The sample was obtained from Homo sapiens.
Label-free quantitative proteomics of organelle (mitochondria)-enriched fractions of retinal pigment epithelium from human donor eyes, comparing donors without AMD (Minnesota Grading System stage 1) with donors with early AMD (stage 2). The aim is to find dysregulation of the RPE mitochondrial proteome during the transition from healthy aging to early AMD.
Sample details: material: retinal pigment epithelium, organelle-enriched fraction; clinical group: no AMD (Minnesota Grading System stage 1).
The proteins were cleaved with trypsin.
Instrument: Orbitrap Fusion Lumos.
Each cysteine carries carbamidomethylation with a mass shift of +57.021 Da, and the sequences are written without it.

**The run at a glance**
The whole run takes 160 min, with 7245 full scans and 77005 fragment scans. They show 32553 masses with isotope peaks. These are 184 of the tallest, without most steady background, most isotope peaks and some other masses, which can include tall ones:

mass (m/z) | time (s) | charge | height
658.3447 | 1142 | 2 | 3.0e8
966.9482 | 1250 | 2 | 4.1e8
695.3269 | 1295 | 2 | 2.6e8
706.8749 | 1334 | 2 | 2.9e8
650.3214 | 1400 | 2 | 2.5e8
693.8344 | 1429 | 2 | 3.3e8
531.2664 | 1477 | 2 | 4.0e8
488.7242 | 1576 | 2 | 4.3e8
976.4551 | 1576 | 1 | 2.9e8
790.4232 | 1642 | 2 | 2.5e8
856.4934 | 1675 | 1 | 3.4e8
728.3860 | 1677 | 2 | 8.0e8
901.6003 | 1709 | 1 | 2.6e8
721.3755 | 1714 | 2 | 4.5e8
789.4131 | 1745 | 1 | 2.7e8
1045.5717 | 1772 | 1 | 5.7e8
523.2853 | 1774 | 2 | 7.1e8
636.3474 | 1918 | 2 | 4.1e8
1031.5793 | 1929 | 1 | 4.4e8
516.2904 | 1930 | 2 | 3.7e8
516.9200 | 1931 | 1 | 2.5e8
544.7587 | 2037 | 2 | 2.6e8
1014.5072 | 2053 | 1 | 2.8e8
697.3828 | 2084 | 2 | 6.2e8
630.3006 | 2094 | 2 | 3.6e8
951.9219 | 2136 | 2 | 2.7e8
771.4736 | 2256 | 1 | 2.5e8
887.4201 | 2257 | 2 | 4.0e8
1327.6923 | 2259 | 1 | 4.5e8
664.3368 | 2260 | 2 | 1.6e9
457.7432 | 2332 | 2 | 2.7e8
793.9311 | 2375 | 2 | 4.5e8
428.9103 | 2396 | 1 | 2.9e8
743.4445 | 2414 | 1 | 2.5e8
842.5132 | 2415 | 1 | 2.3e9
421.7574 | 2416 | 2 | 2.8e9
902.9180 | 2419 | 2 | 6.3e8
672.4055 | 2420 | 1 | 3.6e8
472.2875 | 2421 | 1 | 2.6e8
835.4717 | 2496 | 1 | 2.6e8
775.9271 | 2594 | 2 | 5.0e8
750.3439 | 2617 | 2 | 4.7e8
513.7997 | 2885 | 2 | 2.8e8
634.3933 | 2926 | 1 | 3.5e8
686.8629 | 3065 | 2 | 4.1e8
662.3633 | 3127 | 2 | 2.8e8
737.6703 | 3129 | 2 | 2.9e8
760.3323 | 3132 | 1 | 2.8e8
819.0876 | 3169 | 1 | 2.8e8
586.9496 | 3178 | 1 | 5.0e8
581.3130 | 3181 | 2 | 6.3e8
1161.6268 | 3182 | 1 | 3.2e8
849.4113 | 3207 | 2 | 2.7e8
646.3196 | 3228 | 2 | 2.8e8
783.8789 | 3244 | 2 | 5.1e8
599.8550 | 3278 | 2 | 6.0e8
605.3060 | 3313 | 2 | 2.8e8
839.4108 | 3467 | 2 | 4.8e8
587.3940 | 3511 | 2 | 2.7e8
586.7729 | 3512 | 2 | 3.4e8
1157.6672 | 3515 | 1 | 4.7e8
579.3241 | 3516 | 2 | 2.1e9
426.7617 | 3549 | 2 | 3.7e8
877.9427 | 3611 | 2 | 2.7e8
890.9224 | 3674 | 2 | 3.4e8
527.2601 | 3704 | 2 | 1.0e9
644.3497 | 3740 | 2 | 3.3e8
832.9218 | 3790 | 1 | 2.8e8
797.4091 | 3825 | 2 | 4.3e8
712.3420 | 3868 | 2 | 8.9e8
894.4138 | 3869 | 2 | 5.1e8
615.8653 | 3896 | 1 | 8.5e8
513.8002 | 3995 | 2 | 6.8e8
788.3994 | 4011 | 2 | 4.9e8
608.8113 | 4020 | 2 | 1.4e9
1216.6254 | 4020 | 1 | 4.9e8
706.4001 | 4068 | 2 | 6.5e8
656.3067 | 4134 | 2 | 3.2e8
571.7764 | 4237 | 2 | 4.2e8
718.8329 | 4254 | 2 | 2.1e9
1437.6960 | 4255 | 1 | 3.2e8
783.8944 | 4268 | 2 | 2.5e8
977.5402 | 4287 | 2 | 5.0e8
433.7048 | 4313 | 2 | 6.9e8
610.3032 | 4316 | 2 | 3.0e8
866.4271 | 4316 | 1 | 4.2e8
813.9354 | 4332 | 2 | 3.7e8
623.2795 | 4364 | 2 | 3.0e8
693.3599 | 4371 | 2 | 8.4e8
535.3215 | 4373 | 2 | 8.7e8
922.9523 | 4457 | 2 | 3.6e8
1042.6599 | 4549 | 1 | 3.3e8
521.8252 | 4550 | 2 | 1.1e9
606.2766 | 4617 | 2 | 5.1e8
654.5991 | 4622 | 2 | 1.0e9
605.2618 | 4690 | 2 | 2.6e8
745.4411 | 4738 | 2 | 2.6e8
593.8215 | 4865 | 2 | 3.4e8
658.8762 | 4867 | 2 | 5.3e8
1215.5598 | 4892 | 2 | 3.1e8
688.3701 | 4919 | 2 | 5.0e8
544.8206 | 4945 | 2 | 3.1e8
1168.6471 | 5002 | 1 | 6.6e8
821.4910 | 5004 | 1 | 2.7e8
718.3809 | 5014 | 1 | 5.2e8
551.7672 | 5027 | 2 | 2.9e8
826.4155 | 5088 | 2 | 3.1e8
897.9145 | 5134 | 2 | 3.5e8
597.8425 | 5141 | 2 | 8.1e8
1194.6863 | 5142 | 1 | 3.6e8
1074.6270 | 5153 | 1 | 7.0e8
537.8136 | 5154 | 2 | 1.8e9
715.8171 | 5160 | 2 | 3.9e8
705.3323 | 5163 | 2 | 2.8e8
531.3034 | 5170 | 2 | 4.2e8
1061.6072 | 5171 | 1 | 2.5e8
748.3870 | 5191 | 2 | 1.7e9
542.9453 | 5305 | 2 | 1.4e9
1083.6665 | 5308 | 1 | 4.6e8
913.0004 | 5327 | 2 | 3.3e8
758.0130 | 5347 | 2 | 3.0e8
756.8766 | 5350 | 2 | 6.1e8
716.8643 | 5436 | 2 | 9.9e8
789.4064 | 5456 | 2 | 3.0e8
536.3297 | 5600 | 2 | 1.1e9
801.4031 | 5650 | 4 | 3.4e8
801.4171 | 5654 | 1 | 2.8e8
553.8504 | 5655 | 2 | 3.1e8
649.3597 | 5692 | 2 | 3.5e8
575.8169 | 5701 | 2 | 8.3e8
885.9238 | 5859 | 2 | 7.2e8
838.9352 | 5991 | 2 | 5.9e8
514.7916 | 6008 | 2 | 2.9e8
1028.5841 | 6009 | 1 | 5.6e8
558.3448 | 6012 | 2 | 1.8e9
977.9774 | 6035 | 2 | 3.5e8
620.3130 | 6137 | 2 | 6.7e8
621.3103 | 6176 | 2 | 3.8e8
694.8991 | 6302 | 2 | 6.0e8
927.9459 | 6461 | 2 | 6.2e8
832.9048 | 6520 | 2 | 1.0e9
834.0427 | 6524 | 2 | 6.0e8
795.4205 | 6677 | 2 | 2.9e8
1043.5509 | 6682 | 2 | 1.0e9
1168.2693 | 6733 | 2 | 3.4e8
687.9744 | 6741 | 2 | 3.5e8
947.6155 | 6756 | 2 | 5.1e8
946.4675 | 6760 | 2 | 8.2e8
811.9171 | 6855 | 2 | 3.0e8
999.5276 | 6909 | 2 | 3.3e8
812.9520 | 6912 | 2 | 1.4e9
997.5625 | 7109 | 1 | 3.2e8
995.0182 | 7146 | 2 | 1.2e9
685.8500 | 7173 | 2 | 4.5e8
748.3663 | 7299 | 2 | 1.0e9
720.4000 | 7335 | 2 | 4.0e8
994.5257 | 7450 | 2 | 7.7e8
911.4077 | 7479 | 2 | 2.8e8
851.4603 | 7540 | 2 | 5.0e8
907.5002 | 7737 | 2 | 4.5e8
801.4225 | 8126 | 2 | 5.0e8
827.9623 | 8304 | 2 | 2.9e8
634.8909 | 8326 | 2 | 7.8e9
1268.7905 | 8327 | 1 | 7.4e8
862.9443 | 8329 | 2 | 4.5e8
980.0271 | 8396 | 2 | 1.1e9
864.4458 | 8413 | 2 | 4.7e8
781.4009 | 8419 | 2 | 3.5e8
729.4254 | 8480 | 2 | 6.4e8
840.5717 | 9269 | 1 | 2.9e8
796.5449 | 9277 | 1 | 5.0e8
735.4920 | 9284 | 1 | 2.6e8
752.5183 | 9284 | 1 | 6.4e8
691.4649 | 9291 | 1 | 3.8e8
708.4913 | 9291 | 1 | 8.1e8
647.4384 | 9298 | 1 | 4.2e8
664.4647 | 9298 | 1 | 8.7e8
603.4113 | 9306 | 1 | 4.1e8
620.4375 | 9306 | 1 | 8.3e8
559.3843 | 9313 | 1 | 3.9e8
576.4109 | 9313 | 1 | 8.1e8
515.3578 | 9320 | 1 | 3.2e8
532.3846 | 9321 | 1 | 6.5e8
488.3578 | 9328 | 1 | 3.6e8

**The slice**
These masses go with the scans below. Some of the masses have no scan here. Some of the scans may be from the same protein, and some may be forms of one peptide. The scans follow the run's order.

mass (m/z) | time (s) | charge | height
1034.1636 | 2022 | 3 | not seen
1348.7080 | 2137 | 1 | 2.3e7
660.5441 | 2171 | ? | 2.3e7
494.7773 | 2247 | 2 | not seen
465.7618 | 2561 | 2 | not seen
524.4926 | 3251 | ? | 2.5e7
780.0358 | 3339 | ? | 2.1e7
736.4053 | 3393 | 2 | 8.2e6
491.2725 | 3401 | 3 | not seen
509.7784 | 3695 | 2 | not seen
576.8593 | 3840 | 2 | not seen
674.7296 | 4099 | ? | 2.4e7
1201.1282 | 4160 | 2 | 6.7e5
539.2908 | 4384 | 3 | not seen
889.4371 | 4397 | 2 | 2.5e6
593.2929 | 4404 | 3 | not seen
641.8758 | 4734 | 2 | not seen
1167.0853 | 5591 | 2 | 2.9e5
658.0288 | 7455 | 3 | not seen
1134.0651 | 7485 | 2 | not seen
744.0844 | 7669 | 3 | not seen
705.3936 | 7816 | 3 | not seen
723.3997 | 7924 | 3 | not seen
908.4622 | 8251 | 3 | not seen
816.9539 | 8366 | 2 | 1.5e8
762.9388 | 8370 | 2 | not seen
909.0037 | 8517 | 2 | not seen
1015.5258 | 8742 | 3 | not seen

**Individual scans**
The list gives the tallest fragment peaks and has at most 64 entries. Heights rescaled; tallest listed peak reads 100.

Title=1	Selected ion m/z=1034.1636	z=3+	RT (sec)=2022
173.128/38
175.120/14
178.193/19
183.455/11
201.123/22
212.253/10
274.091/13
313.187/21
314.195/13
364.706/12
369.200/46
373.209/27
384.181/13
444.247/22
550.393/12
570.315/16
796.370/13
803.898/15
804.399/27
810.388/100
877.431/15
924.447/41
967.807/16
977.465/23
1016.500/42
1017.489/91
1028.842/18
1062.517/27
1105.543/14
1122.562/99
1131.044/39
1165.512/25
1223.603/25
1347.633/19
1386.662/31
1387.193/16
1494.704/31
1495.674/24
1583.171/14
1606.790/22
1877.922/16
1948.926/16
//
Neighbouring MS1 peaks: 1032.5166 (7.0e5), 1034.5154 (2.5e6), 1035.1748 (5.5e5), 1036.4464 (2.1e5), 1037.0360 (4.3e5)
What it could be:
1. SLEPAENVHGAGGGAFPASQTPSKPASADGHR (0.90)
Fragment matches: y1 +R 175.120; y3 +GH 369.200; y8 810.388; y11 +PSK 1122.562; y12 +T 1223.603; y16 1606.790; y16++ 803.898; y17++ +F 877.431; y23++ 1062.517; y24++ +H 1131.044; y29+++ 924.447; b2 +SL 201.123; b9 977.465; b11 +GA 1105.543; b15 1347.633; b16 +F 1494.704; b17++ +P 796.370; b30-NH3++ 1386.662; a2 173.128; PSK internal 313.187; y16++ isotope 804.399

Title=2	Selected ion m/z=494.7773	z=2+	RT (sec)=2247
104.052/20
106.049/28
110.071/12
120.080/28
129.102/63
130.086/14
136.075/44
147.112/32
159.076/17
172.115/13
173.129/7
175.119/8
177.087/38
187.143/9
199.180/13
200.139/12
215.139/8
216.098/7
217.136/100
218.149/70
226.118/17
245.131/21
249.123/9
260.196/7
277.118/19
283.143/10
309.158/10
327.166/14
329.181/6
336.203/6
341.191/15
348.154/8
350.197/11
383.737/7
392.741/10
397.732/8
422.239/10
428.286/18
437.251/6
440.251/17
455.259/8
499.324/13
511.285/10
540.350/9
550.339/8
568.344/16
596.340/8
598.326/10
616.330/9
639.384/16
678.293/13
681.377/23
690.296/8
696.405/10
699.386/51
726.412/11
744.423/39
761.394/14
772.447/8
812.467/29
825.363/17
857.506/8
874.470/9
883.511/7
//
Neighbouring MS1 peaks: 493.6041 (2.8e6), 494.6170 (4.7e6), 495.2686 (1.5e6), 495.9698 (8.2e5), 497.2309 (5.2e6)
What it could be:
1. MIKPQTLAS (0.99)
Fragment matches: y1 +S 106.049; y2 +A 177.087; y6 616.330; y7 +K 744.423; y8 +I 857.506; b2 +MI 245.131; b6 699.386; b6++ 350.197; b7 +L 812.467; b8 +A 883.511; y2-H2O 159.076; y6-H2O 598.326; y7-H2O 726.412; b6-H2O 681.377; b6-H2O++ 341.191; b7-H2O++ 397.732; a2 217.136; PQT-H2O internal 309.158; PQT internal 327.166; PQTL internal 440.251; KPQT internal 455.259; PQTLA internal 511.285; imm. M 104.052

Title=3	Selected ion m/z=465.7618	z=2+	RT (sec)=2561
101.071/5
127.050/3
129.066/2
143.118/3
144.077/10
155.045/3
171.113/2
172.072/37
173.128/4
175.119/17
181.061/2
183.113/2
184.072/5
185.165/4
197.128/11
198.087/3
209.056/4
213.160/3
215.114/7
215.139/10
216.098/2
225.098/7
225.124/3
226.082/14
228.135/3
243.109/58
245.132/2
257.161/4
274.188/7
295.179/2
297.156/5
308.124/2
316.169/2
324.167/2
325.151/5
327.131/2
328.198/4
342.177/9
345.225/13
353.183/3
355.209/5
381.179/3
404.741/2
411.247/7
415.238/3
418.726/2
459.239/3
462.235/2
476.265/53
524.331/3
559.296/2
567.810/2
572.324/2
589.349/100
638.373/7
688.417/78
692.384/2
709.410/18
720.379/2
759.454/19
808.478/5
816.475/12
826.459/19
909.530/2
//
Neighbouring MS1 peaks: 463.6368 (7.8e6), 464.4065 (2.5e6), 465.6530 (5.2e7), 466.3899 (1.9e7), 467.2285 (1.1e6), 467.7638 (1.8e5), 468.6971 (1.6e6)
What it could be:
1. NGAVIMAVR (0.99)
Fragment matches: y1 +R 175.119; y2 +V 274.188; y3 +A 345.225; y4 +M 476.265; y5 +I 589.349; y5++ 295.179; y6 +V 688.417; y7 +A 759.454; y8 +G 816.475; b2 +NG 172.072; b3 +A 243.109; b4 +V 342.177; y2-NH3 257.161; y3-NH3 328.198; y4-NH3 459.239; y5-NH3 572.324; b2-NH3 155.045; b3-H2O 225.098; b3-NH3 226.082; b4-H2O 324.167; b4-NH3 325.151; a2 144.077; a3 215.114; GA-CO internal 101.071; GA internal 129.066; AV-CO internal 143.118; AV internal 171.113; VI-CO internal 185.165; VI internal 213.160; GAV internal 228.135; IM internal 245.132; IMA internal 316.169; AVIM internal 415.238

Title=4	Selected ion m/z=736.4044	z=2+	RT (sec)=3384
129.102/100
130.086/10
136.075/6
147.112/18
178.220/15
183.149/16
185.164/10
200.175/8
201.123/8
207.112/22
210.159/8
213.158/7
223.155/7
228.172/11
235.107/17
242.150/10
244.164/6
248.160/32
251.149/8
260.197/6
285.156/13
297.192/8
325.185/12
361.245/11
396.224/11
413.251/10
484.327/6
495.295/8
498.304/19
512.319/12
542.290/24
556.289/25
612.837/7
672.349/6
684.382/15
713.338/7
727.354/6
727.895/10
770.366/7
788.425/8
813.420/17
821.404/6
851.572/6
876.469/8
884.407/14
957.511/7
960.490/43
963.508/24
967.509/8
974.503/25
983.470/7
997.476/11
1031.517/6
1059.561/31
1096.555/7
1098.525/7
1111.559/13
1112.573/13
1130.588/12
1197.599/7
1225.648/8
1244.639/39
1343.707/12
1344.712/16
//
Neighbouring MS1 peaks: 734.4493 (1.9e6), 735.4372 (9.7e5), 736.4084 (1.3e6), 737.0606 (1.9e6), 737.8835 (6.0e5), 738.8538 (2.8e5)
What it could be:
1. KVNAVFEWHITK (0.99)
Fragment matches: y1 +K 147.112; y2 +T 248.160; y3 +I 361.245; y4 +H 498.304; y5 +W 684.382; y6 +E 813.420; y7 +F 960.490; y8 +V 1059.561; y9 +A 1130.588; y10 +N 1244.639; y11 +V 1343.707; y11++ 672.349; b2 +KV 228.172; b4 +NA 413.251; b5 +V 512.319; b7 +FE 788.425; b8 +W 974.503; b9 +H 1111.559; b9++ 556.289; b10++ +I 612.837; y1-H2O 129.102; y1-NH3 130.086; y9-H2O 1112.573; b2-H2O 210.159; b3-NH3 325.185; b4-NH3 396.224; b5-NH3 495.295; a2 200.175; parent-NH3++ 727.895; HI-CO internal 223.155; HI internal 251.149; VNA internal 285.156; y11 isotope 1344.712

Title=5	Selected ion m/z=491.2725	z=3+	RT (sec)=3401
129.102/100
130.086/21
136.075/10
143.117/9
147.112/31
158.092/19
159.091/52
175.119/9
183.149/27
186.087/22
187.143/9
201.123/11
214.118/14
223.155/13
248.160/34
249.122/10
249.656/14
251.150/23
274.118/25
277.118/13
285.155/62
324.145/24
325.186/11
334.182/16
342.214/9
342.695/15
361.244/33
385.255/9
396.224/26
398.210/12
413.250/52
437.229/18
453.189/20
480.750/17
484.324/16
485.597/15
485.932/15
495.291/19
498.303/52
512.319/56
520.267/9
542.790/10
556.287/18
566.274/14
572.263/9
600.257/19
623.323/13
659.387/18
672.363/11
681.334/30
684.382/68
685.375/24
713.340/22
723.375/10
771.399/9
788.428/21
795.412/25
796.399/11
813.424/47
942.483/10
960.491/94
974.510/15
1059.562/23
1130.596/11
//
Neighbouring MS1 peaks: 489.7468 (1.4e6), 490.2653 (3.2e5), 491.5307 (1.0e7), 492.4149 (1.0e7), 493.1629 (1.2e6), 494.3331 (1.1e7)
Same neutral mass as scan 4, at another charge and at about the same time. The peaks in common include that scan's y3, y4, y5, y6, y7, y8, y9 and y11++.
What it could be:
1. KVNAVFEWHITK (0.99)
Fragment matches: y1 +K 147.112; y2 +T 248.160; y3 +I 361.244; y4 +H 498.303; y4++ 249.656; y5 +W 684.382; y5++ 342.695; y6 +E 813.424; y7 +F 960.491; y7++ 480.750; y8 +V 1059.562; y9 +A 1130.596; y11++ +VN 672.363; b3 +KVN 342.214; b4 +A 413.250; b5 +V 512.319; b6 +F 659.387; b7 +E 788.428; b8 +W 974.510; b9++ +H 556.287; y1-H2O 129.102; y1-NH3 130.086; y5-NH3++ 334.182; y6-H2O 795.412; y6-NH3 796.399; y6-H2O++ 398.210; y7-H2O 942.483; b3-NH3 325.186; b4-NH3 396.224; b5-NH3 495.291; b7-NH3 771.399; a4 385.255; a5 484.324; parent-NH3+++ 485.597; NA-CO internal 158.092; NA internal 186.087; VN internal 214.118; HI-CO internal 223.155; FE-CO internal 249.122; HI internal 251.150; FE internal 277.118; VNA internal 285.155; WH internal 324.145; WHI internal 437.229; EWH internal 453.189; EWHI internal 566.274; FEWH internal 600.257; imm. W 159.091; parent-NH3+++ isotope 485.932

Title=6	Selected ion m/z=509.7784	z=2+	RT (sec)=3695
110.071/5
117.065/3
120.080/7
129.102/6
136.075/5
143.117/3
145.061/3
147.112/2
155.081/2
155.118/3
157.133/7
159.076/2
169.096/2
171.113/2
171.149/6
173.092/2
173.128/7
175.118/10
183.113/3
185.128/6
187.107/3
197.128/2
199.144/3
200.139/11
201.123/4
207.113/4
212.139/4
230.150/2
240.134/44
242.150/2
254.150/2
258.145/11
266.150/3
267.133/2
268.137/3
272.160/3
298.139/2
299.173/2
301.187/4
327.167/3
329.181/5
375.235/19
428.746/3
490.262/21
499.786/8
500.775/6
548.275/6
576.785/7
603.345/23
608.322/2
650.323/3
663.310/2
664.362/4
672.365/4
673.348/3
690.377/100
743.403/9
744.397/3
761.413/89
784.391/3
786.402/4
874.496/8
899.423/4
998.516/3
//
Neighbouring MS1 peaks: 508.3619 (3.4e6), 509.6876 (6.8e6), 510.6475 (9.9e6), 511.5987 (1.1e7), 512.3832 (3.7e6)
What it could be:
1. GSLASLDSLR (0.99)
Fragment matches: y1 +R 175.118; y3 +SL 375.235; y4 +D 490.262; y5 +L 603.345; y6 +S 690.377; y7 +A 761.413; y8 +L 874.496; b2 +GS 145.061; b3 +L 258.145; b4 +A 329.181; y6-H2O 672.365; y6-NH3 673.348; y7-H2O 743.403; y8-H2O++ 428.746; b3-H2O 240.134; a2 117.065; a3 230.150; a4 301.187; parent-H2O++ 500.775; LA-CO internal 157.133; AS internal 159.076; SL-CO internal 173.128; SL-H2O internal 183.113; LA internal 185.128; SL internal 201.123; SLA-H2O internal 254.150; SLA internal 272.160

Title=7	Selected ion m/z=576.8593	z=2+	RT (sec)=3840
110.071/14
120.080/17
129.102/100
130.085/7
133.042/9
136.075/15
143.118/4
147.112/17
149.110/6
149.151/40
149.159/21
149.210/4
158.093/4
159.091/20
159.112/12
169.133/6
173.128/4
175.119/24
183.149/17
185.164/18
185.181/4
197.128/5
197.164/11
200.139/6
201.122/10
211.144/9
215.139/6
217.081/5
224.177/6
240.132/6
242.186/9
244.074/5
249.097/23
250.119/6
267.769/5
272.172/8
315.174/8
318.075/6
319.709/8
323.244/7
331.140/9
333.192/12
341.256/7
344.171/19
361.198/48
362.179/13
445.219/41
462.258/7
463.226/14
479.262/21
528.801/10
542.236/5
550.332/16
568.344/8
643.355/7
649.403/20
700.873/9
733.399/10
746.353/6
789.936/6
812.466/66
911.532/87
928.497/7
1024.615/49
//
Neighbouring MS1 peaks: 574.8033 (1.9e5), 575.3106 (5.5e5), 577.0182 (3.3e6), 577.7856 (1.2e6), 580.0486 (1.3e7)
What it could be:
1. KLVYVYLVR (0.99)
Fragment matches: y1 +R 175.119; y4 +YLV 550.332; y5 +V 649.403; y6 +Y 812.466; y7 +V 911.532; y8 +L 1024.615; b2 +KL 242.186; b3 +V 341.256; y1-NH3 158.093; b2-H2O 224.177; b3-H2O 323.244; parent-NH3++ 568.344; imm. Y 136.075

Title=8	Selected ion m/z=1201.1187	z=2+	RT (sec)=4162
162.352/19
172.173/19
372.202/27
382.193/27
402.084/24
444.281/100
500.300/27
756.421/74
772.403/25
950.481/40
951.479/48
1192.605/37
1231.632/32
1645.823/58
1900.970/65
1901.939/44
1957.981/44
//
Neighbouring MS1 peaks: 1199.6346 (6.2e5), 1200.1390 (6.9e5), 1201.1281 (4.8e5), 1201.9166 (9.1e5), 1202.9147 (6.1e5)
What it could be:
1. VVSSEGGRPSVDLSFQPSQPLSK (0.60)
2. none of these (0.40)
Fragment matches: y4 444.281; y7 +PSQ 756.421; b8 772.403; b16 1645.823; b19 +PSQ 1957.981; parent-NH3++ 1192.605

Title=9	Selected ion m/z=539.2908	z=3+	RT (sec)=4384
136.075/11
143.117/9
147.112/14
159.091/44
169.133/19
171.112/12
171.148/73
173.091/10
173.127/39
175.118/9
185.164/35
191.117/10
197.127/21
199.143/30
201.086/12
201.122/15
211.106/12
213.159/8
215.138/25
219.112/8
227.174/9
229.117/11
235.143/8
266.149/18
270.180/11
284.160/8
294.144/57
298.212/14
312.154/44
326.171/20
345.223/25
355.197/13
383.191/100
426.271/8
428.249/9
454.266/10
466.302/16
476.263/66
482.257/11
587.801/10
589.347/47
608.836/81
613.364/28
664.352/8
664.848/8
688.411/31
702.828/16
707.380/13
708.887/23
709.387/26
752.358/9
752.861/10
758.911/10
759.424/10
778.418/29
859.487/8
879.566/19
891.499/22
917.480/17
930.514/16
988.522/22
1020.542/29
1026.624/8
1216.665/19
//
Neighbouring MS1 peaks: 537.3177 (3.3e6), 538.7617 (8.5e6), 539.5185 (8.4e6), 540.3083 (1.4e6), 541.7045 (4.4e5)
Compared with scan 3, the neutral mass is about 685.34 Da heavier. Shared peaks include scan 3's y1, y3, y4, y5 and y6.
What it could be:
1. ELWEKNGAVIMAVR (0.90)
Fragment matches: y1 +R 175.118; y3 +AV 345.223; y4 +M 476.263; y5 +I 589.347; y6 +V 688.411; y9 +NGA 930.514; a2 215.138; imm. W 159.091
Probable co-eluting peptide: VVAEPVELAQEFRK (3+), giving y1 147.112; b2 199.143; b3 270.180; y5 707.380; y6 778.418; y7 891.499; y8 1020.542; y10 1216.665

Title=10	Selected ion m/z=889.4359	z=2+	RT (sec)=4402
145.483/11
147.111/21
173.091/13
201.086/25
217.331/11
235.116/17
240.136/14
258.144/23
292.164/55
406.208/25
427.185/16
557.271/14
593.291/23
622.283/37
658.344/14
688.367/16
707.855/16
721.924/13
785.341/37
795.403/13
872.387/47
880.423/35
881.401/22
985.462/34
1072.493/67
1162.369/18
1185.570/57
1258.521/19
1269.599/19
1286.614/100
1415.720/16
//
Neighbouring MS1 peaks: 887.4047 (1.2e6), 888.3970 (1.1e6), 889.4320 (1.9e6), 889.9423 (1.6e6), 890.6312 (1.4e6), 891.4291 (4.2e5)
What it could be:
1. EAYKTLSSLYSEMQK (0.99)
Fragment matches: y1 +K 147.111; y3 +MQ 406.208; y5 +SE 622.283; y6 +Y 785.341; y8 +SL 985.462; y9 +S 1072.493; y10 +L 1185.570; y11 +T 1286.614; y12++ +K 707.855; b2 +EA 201.086; b5 +YKT 593.291; y2-NH3 258.144; y7-NH3 881.401; y11-NH3 1269.599; b6-H2O 688.367; a2 173.091; parent-H2O++ 880.423; YK internal 292.164

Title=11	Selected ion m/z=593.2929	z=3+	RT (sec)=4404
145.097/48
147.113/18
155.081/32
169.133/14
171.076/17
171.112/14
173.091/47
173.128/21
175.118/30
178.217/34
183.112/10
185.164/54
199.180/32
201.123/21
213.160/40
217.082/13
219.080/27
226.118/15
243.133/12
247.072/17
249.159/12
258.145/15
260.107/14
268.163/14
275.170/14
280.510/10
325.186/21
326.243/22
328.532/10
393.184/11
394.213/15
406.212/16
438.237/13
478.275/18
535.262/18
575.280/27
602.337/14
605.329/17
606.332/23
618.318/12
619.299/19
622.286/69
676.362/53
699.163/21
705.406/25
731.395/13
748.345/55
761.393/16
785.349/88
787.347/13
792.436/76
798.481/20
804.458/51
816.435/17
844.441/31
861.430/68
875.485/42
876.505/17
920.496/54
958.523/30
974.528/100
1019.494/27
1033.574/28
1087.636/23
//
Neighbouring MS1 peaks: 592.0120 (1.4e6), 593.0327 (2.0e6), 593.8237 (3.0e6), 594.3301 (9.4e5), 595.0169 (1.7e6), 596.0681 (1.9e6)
The same neutral mass as scan 10, in a different charge state and at about the same time. The peaks in common include scan 10's y1, y3, y5 and y6.
What it could be:
1. EAYKTLSSLYSEMQK (0.90)
Fragment matches: y1 +K 147.113; y2 +Q 275.170; y3 +M 406.212; y4 +E 535.262; y5 +S 622.286; y6 +Y 785.349; y6++ 393.184; y2-NH3 258.145; b5-H2O 575.280; a2 173.091

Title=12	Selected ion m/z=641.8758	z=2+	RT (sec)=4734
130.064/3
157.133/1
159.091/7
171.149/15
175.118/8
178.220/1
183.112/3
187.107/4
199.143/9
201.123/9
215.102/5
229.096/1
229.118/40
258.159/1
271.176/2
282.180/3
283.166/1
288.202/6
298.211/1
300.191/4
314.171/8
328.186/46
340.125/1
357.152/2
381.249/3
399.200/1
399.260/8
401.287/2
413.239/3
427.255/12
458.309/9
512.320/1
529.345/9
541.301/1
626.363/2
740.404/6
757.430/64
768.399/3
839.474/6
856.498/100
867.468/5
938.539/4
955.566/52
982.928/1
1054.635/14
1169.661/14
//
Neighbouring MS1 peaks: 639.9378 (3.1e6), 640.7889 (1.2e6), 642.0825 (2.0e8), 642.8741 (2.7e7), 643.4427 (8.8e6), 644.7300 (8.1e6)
What it could be:
1. IDVVVNNAGILR (0.99)
Fragment matches: y1 +R 175.118; y2 +L 288.202; y3 +I 401.287; y4 +G 458.309; y5 +A 529.345; y7 +NN 757.430; y8 +V 856.498; y9 +V 955.566; y10 +V 1054.635; y11 +D 1169.661; b2 +ID 229.118; b3 +V 328.186; b4 +V 427.255; y2-NH3 271.176; y5-NH3 512.320; y6-NH3 626.363; y7-NH3 740.404; y8-NH3 839.474; y9-NH3 938.539; a2 201.123; a3 300.191; a4 399.260; VV-CO internal 171.149; DV-CO internal 187.107; VV internal 199.143; DV internal 215.102; VVV internal 298.211; DVV internal 314.171; NNAG internal 357.152; VNNA internal 399.200; DVVV internal 413.239

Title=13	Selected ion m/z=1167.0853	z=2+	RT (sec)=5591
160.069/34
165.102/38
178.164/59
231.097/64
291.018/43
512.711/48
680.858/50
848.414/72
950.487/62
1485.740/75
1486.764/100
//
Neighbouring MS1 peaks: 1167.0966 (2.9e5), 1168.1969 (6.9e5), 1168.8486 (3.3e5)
What it could be:
1. TEVKDFQPYFKGEIFLDEK (0.60)
2. none of these (0.40)
Fragment matches: y8 950.487; y12 1485.740; b2 +TE 231.097; b7 848.414

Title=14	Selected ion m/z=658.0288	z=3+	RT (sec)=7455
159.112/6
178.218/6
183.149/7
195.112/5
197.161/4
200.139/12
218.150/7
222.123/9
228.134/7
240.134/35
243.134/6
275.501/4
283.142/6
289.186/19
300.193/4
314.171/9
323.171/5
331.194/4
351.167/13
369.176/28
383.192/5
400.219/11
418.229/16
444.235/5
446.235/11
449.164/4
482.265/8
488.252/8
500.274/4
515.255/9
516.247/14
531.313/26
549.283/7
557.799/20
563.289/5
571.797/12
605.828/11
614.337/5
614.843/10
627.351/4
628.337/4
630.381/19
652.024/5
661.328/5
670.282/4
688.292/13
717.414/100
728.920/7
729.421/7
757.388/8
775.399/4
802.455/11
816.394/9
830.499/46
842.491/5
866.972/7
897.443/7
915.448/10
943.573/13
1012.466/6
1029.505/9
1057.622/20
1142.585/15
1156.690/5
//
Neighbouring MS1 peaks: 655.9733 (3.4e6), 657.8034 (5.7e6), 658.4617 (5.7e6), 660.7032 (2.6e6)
What it could be:
1. (-18.01)-EKEFGDKVNLLSVLEAAK (0.75)
2. none of these (0.25)
Fragment matches: y2 +AK 218.150; y3 +A 289.186; y4 +E 418.229; y5 +L 531.313; y6 +V 630.381; y7 +S 717.414; y8 +L 830.499; y9 +L 943.573; y10 +N 1057.622; y11 +V 1156.690; y14++ +GDK 728.920; y15++ +F 802.455; y16++ +E 866.972; b2 +(-18.01)-EK 240.134; b3 +E 369.176; b4 +F 516.247; b6 +GD 688.292; b7 +K 816.394; b8 +V 915.448; b9 +N 1029.505; b9++ 515.255; b10 +L 1142.585; b10++ 571.797; b11++ +L 628.337; y2-H2O 200.139; y4-H2O 400.219; b2-H2O 222.123; b3-H2O 351.167; b6-H2O 670.282; b8-H2O 897.443; b9-NH3 1012.466; b10-NH3++ 563.289; a4 488.252; parent-H2O+++ 652.024; NL internal 228.134; LE internal 243.134; LSV internal 300.193; LEA internal 314.171; EFGD internal 449.164; y14++ isotope 729.421

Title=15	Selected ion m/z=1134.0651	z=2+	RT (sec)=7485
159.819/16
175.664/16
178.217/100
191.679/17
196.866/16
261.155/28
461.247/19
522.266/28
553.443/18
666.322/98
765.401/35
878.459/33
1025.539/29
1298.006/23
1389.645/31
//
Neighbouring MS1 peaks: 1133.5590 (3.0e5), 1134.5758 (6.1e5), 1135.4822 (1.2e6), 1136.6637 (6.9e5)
What it could be:
1. ELICHNQFSLFLVGSGGFGGK (0.90)
Fragment matches: y3 +GGK 261.155; y6 +GGF 522.266; y8 +GS 666.322; y9 +V 765.401; y10 +L 878.459; y11 +F 1025.539; b11 1389.645

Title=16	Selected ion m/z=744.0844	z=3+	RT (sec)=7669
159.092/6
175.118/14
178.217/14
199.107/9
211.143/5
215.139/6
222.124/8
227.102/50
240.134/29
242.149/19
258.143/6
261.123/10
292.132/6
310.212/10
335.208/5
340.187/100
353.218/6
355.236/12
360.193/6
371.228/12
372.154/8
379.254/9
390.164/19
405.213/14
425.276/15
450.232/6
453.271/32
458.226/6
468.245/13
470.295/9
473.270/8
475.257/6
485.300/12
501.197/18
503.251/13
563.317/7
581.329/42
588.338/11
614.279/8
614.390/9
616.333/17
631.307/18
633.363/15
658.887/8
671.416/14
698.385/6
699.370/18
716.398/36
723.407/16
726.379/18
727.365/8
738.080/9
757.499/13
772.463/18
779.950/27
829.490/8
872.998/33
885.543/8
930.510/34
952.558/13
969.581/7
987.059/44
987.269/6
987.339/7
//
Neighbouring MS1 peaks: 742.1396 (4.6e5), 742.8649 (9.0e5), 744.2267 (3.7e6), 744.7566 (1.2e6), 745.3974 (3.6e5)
What it could be:
1. EKLDSVIEFSIPDSLLIRR (0.99)
Fragment matches: y1 +R 175.118; y6 757.499; y6++ 379.254; y8 +PD 969.581; y11++ +FSI 658.887; y12++ +E 723.407; y13++ +I 779.950; y14++ +V 829.490; y15++ +S 872.998; y16++ +D 930.510; y17++ +L 987.059; b2 +EK 258.143; b3 +L 371.228; y8-NH3 952.558; b2-H2O 240.134; b3-H2O 353.218; b4-H2O 468.245; parent-H2O+++ 738.080

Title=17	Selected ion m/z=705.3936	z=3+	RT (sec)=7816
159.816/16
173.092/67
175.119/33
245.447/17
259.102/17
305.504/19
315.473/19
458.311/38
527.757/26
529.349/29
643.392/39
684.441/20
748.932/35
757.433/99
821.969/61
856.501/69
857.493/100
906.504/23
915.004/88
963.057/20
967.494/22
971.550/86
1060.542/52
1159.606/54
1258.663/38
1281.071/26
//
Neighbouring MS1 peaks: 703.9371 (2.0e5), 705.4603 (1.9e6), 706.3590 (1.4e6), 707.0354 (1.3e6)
Against scan 12, the neutral mass is about 831.42 Da heavier. Shared peaks include scan 12's y1, y4, y5, y7 and y8. Shifted by that mass: that scan's b2 to 1060.542 (b10 here), b3 to 1159.606 (b11 here), b4 to 1258.663 (b12 here).
What it could be:
1. TALDAFGRIDVVVNNAGILR (0.99)
Fragment matches: y1 +R 175.119; y4 +GIL 458.311; y5 +A 529.349; y6 +N 643.392; y7 +N 757.433; y8 +V 856.501; y15++ 821.969; y16++ +A 857.493; y17++ +D 915.004; y18++ +L 971.550; b2 +TA 173.092; b10 1060.542; b11 +V 1159.606; b12 +V 1258.663; y17-NH3++ 906.504

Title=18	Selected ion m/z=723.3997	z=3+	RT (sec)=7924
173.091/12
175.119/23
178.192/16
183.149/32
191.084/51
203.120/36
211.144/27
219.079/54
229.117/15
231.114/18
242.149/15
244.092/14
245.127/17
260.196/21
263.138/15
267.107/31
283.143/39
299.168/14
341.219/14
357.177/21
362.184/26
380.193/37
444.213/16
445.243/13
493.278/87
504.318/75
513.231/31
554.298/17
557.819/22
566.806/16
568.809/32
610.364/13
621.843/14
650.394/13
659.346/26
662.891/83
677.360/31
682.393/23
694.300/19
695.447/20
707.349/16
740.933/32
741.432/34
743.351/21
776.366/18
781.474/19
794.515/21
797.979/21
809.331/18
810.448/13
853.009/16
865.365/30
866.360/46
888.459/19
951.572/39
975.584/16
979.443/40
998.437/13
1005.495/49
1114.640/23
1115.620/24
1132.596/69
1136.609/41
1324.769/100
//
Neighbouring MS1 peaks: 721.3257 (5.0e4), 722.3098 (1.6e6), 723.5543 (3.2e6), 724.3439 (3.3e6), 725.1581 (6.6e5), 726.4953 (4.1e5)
What it could be:
1. SMLDQLGVPLYAVVKEHIR (0.99)
Fragment matches: y1 +R 175.119; y4 +EHI 554.298; y5 +K 682.393; y6 +V 781.474; y8 +AV 951.572; y9 +Y 1114.640; y9++ 557.819; y11 +PL 1324.769; y11++ 662.891; y13++ +GV 740.933; b2 +SM 219.079; a2 191.084; QLG internal 299.168; LDQ internal 357.177; EHI-H2O internal 362.184; EHI internal 380.193; PLYA internal 445.243; y13++ isotope 741.432

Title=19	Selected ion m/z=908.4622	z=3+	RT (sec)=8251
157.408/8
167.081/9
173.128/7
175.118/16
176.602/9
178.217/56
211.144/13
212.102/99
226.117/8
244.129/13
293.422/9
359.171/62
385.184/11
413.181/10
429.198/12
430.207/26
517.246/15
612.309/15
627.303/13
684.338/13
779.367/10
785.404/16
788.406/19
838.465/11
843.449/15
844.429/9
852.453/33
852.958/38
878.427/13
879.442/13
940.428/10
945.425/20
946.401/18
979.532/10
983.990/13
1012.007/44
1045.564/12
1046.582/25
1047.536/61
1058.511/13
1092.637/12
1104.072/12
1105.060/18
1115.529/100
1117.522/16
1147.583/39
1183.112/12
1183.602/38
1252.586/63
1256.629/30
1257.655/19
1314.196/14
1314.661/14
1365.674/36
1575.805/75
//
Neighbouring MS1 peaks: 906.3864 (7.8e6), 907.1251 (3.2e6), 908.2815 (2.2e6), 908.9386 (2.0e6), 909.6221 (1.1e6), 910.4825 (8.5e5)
What it could be:
1. PNFASLAGFDKPILHGLCTFGFSAR (0.99)
Fragment matches: y1 +R 175.118; y6 684.338; y7 +T 785.404; y8 +C 945.425; y9 +L 1058.511; y10 +G 1115.529; y11 +H 1252.586; y12 +L 1365.674; y14 +PI 1575.805; y14++ 788.406; y15++ +K 852.453; y18++ +GFD 1012.007; y19++ +A 1047.536; y20++ +L 1104.072; y21++ +S 1147.583; y22++ +A 1183.112; y23++ +F 1256.629; b2 +PN 212.102; b3 +F 359.171; b4 +A 430.207; b5 +S 517.246; y15-H2O++ 843.449; b4-NH3 413.181; b6-H2O 612.309; PI internal 211.144; DK internal 244.129; y15++ isotope 852.958

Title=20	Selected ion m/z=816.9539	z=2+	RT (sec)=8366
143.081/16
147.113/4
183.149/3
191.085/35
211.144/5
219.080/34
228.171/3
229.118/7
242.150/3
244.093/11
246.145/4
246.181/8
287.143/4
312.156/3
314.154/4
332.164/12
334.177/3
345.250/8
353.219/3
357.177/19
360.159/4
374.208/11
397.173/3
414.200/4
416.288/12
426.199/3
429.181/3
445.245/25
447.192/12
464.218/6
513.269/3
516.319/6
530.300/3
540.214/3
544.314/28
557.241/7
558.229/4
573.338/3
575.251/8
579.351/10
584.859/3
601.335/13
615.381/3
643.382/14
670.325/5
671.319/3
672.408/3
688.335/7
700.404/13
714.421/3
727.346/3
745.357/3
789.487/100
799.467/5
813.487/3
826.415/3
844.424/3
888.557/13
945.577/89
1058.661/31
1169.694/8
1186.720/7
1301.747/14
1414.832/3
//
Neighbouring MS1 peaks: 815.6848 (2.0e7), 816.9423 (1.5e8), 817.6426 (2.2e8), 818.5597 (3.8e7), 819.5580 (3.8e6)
Against scan 18, the neutral mass is about 535.28 Da lighter. Recurring here: scan 18's b2. Shifted by that mass: scan 18's y5 to 147.113 (y1 here), y8 to 416.288 (y4 here), y9 to 579.351 (y5 here), y11 to 789.487 (y7 here).
What it could be:
1. SMLDQLGVPLYAVVK (0.99)
Fragment matches: y1 +K 147.113; y2 +V 246.181; y3 +V 345.250; y4 +A 416.288; y5 +Y 579.351; y7 +PL 789.487; y8 +V 888.557; y9 +G 945.577; y10 +L 1058.661; y11 +Q 1186.720; y12 +D 1301.747; y13 +L 1414.832; b2 +SM 219.080; b3 +L 332.164; b4 +D 447.192; b5 +Q 575.251; b6 +L 688.335; b7 +G 745.357; b8 +V 844.424; y2-H2O 228.171; y11-NH3 1169.694; b3-H2O 314.154; b4-H2O 429.181; b5-H2O 557.241; b5-NH3 558.229; b6-H2O 670.325; b7-H2O 727.346; b8-H2O 826.415; a2 191.085; PL-CO internal 183.149; PL internal 211.144; LD internal 229.118; QL internal 242.150; DQ internal 244.093; YAV internal 334.177; LDQ internal 357.177; MLD internal 360.159; PLY internal 374.208; DQLG internal 414.200; PLYA internal 445.245; PLYAV internal 544.314; PLYAVV internal 643.382

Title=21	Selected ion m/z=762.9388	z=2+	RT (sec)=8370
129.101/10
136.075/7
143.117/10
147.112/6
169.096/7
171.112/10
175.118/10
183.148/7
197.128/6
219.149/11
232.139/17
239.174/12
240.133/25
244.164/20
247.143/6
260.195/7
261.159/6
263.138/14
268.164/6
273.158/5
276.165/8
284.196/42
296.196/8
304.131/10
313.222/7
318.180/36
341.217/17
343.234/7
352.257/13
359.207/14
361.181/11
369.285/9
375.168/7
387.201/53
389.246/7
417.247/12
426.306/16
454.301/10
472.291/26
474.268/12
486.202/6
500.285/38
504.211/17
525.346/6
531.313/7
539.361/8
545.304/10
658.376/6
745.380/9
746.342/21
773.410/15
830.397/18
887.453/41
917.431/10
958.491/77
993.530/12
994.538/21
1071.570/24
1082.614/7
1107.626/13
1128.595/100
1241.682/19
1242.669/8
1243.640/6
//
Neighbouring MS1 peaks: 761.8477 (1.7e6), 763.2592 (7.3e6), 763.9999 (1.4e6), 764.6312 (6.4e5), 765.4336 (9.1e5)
What it could be:
1. LGLLGLANS(+27.99)LAIEGR (0.90)
Fragment matches: y1 +R 175.118; y2 +G 232.139; y3 +E 361.181; y4 +I 474.268; y5 +A 545.304; y7 +S(+27.99)L 773.410; y8 +N 887.453; y9 +A 958.491; y10 +L 1071.570; y11 +G 1128.595; y12 +L 1241.682; b2 +LG 171.112; b3 +L 284.196; b5 +LG 454.301; a2 143.117; a5 426.306; GLLG internal 341.217

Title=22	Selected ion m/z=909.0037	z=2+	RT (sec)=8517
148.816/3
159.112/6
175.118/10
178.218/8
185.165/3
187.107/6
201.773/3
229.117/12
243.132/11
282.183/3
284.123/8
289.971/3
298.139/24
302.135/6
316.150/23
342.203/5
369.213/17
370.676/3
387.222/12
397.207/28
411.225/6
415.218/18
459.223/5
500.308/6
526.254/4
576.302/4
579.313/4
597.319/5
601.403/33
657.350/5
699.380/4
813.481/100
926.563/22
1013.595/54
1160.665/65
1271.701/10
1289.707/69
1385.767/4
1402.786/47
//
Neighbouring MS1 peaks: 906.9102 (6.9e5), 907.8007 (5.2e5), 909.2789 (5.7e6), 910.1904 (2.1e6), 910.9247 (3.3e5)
What it could be:
1. LDSVIEFSIPDSLLIR (0.99)
Fragment matches: y1 +R 175.118; y5 601.403; y7 +PD 813.481; y8 +I 926.563; y9 +S 1013.595; y10 +F 1160.665; y11 +E 1289.707; y12 +I 1402.786; b2 +LD 229.117; b3 +S 316.150; b4 +V 415.218; b6 +IE 657.350; y11-H2O 1271.701; y12-NH3 1385.767; b3-H2O 298.139; b4-H2O 397.207; a4 387.222; SV-CO internal 159.112; SV internal 187.107; IE internal 243.132; DSV-H2O internal 284.123; DSV internal 302.135; VIE internal 342.203

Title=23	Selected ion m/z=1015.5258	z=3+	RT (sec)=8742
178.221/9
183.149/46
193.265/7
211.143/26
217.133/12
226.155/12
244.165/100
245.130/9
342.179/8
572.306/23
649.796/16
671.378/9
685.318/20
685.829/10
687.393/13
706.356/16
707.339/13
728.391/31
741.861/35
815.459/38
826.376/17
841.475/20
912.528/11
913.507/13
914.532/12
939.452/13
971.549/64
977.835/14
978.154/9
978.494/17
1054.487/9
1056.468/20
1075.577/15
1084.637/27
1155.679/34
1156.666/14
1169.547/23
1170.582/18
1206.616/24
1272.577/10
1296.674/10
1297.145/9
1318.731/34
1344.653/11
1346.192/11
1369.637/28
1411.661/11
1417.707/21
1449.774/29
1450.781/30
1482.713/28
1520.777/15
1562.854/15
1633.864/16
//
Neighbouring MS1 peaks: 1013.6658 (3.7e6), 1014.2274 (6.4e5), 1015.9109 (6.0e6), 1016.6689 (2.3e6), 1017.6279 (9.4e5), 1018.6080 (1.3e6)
What it could be:
1. LPPFSYAYTELEAIMYALGVGASIKDPK (0.99)
Fragment matches: y2 +PK 244.165; y6 687.393; y8 +GA 815.459; y9 +V 914.532; y10 +G 971.549; y11 +L 1084.637; y12 +A 1155.679; y13 +Y 1318.731; y14 +M 1449.774; y15 +I 1562.854; y26++ 1417.707; y27+++ +P 977.835; b2 +LP 211.143; b8 939.452; b10 +TE 1169.547; b12 +LE 1411.661; b13 +A 1482.713; y2-H2O 226.155; a2 183.149; PF-CO internal 217.133; PF internal 245.130; PPF internal 342.179; y14 isotope 1450.781

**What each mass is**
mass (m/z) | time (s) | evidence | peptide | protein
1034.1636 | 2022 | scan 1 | SLEPAENVHGAGGGAFPASQTPSKPASADGHR | SRC
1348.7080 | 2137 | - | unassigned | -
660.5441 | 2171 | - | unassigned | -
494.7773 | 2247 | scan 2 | MIKPQTLAS | PRXL2A
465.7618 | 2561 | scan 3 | NGAVIMAVR | PRXL2A
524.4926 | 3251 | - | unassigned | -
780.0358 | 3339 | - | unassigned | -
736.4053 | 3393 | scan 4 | KVNAVFEWHITK | HSD17B4
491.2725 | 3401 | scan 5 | KVNAVFEWHITK | HSD17B4
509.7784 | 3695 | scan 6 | GSLASLDSLR | CTNND1
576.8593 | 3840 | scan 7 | KLVYVYLVR | AP3B1 (or a close relative)
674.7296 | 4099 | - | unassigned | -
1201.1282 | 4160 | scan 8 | VVSSEGGRPSVDLSFQPSQPLSK (uncertain) | TSC2, if the peptide is right
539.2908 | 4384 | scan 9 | ELWEKNGAVIMAVR | PRXL2A
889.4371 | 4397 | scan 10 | EAYKTLSSLYSEMQK | OSTM1
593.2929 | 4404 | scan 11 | EAYKTLSSLYSEMQK | OSTM1
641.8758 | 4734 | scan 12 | IDVVVNNAGILR | HSD17B4
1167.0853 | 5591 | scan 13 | TEVKDFQPYFKGEIFLDEK (uncertain) | PRXL2A, if the peptide is right
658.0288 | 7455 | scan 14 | (-18.01)-EKEFGDKVNLLSVLEAAK (uncertain) | PRXL2A, if the peptide is right
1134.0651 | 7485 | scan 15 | ELICHNQFSLFLVGSGGFGGK | HSD17B4
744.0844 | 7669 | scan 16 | EKLDSVIEFSIPDSLLIRR | AK2
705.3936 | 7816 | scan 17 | TALDAFGRIDVVVNNAGILR | HSD17B4
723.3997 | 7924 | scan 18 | SMLDQLGVPLYAVVKEHIR | PRXL2A
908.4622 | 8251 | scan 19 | PNFASLAGFDKPILHGLCTFGFSAR | HSD17B4
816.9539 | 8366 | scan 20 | SMLDQLGVPLYAVVK | PRXL2A
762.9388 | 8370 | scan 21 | LGLLGLANS(+27.99)LAIEGR | HSD17B4
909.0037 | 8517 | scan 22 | LDSVIEFSIPDSLLIR | AK2
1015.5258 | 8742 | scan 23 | LPPFSYAYTELEAIMYALGVGASIKDPK | HSD17B4

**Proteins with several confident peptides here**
- Scans 2, 3, 9, 18 and 20: 5 peptides of Peroxiredoxin-like 2A (PRXL2A, Q9BRX8). These scans cover residues 68-81, 100-118 and 218-226 of its 229 residues. Scans 13 and 14 may belong here too.
- Scans 4, 5, 12, 15, 17, 19, 21 and 23: 7 peptides of Peroxisomal multifunctional enzyme type 2 (HSD17B4, P51659). These scans cover residues 85-104, 169-183, 332-359, 452-472, 518-542 and 645-656 of its 736 residues.
- Scans 16 and 22: 2 peptides of Adenylate kinase 2, mitochondrial (AK2, P54819). These scans cover residues 120-138 of its 239 residues.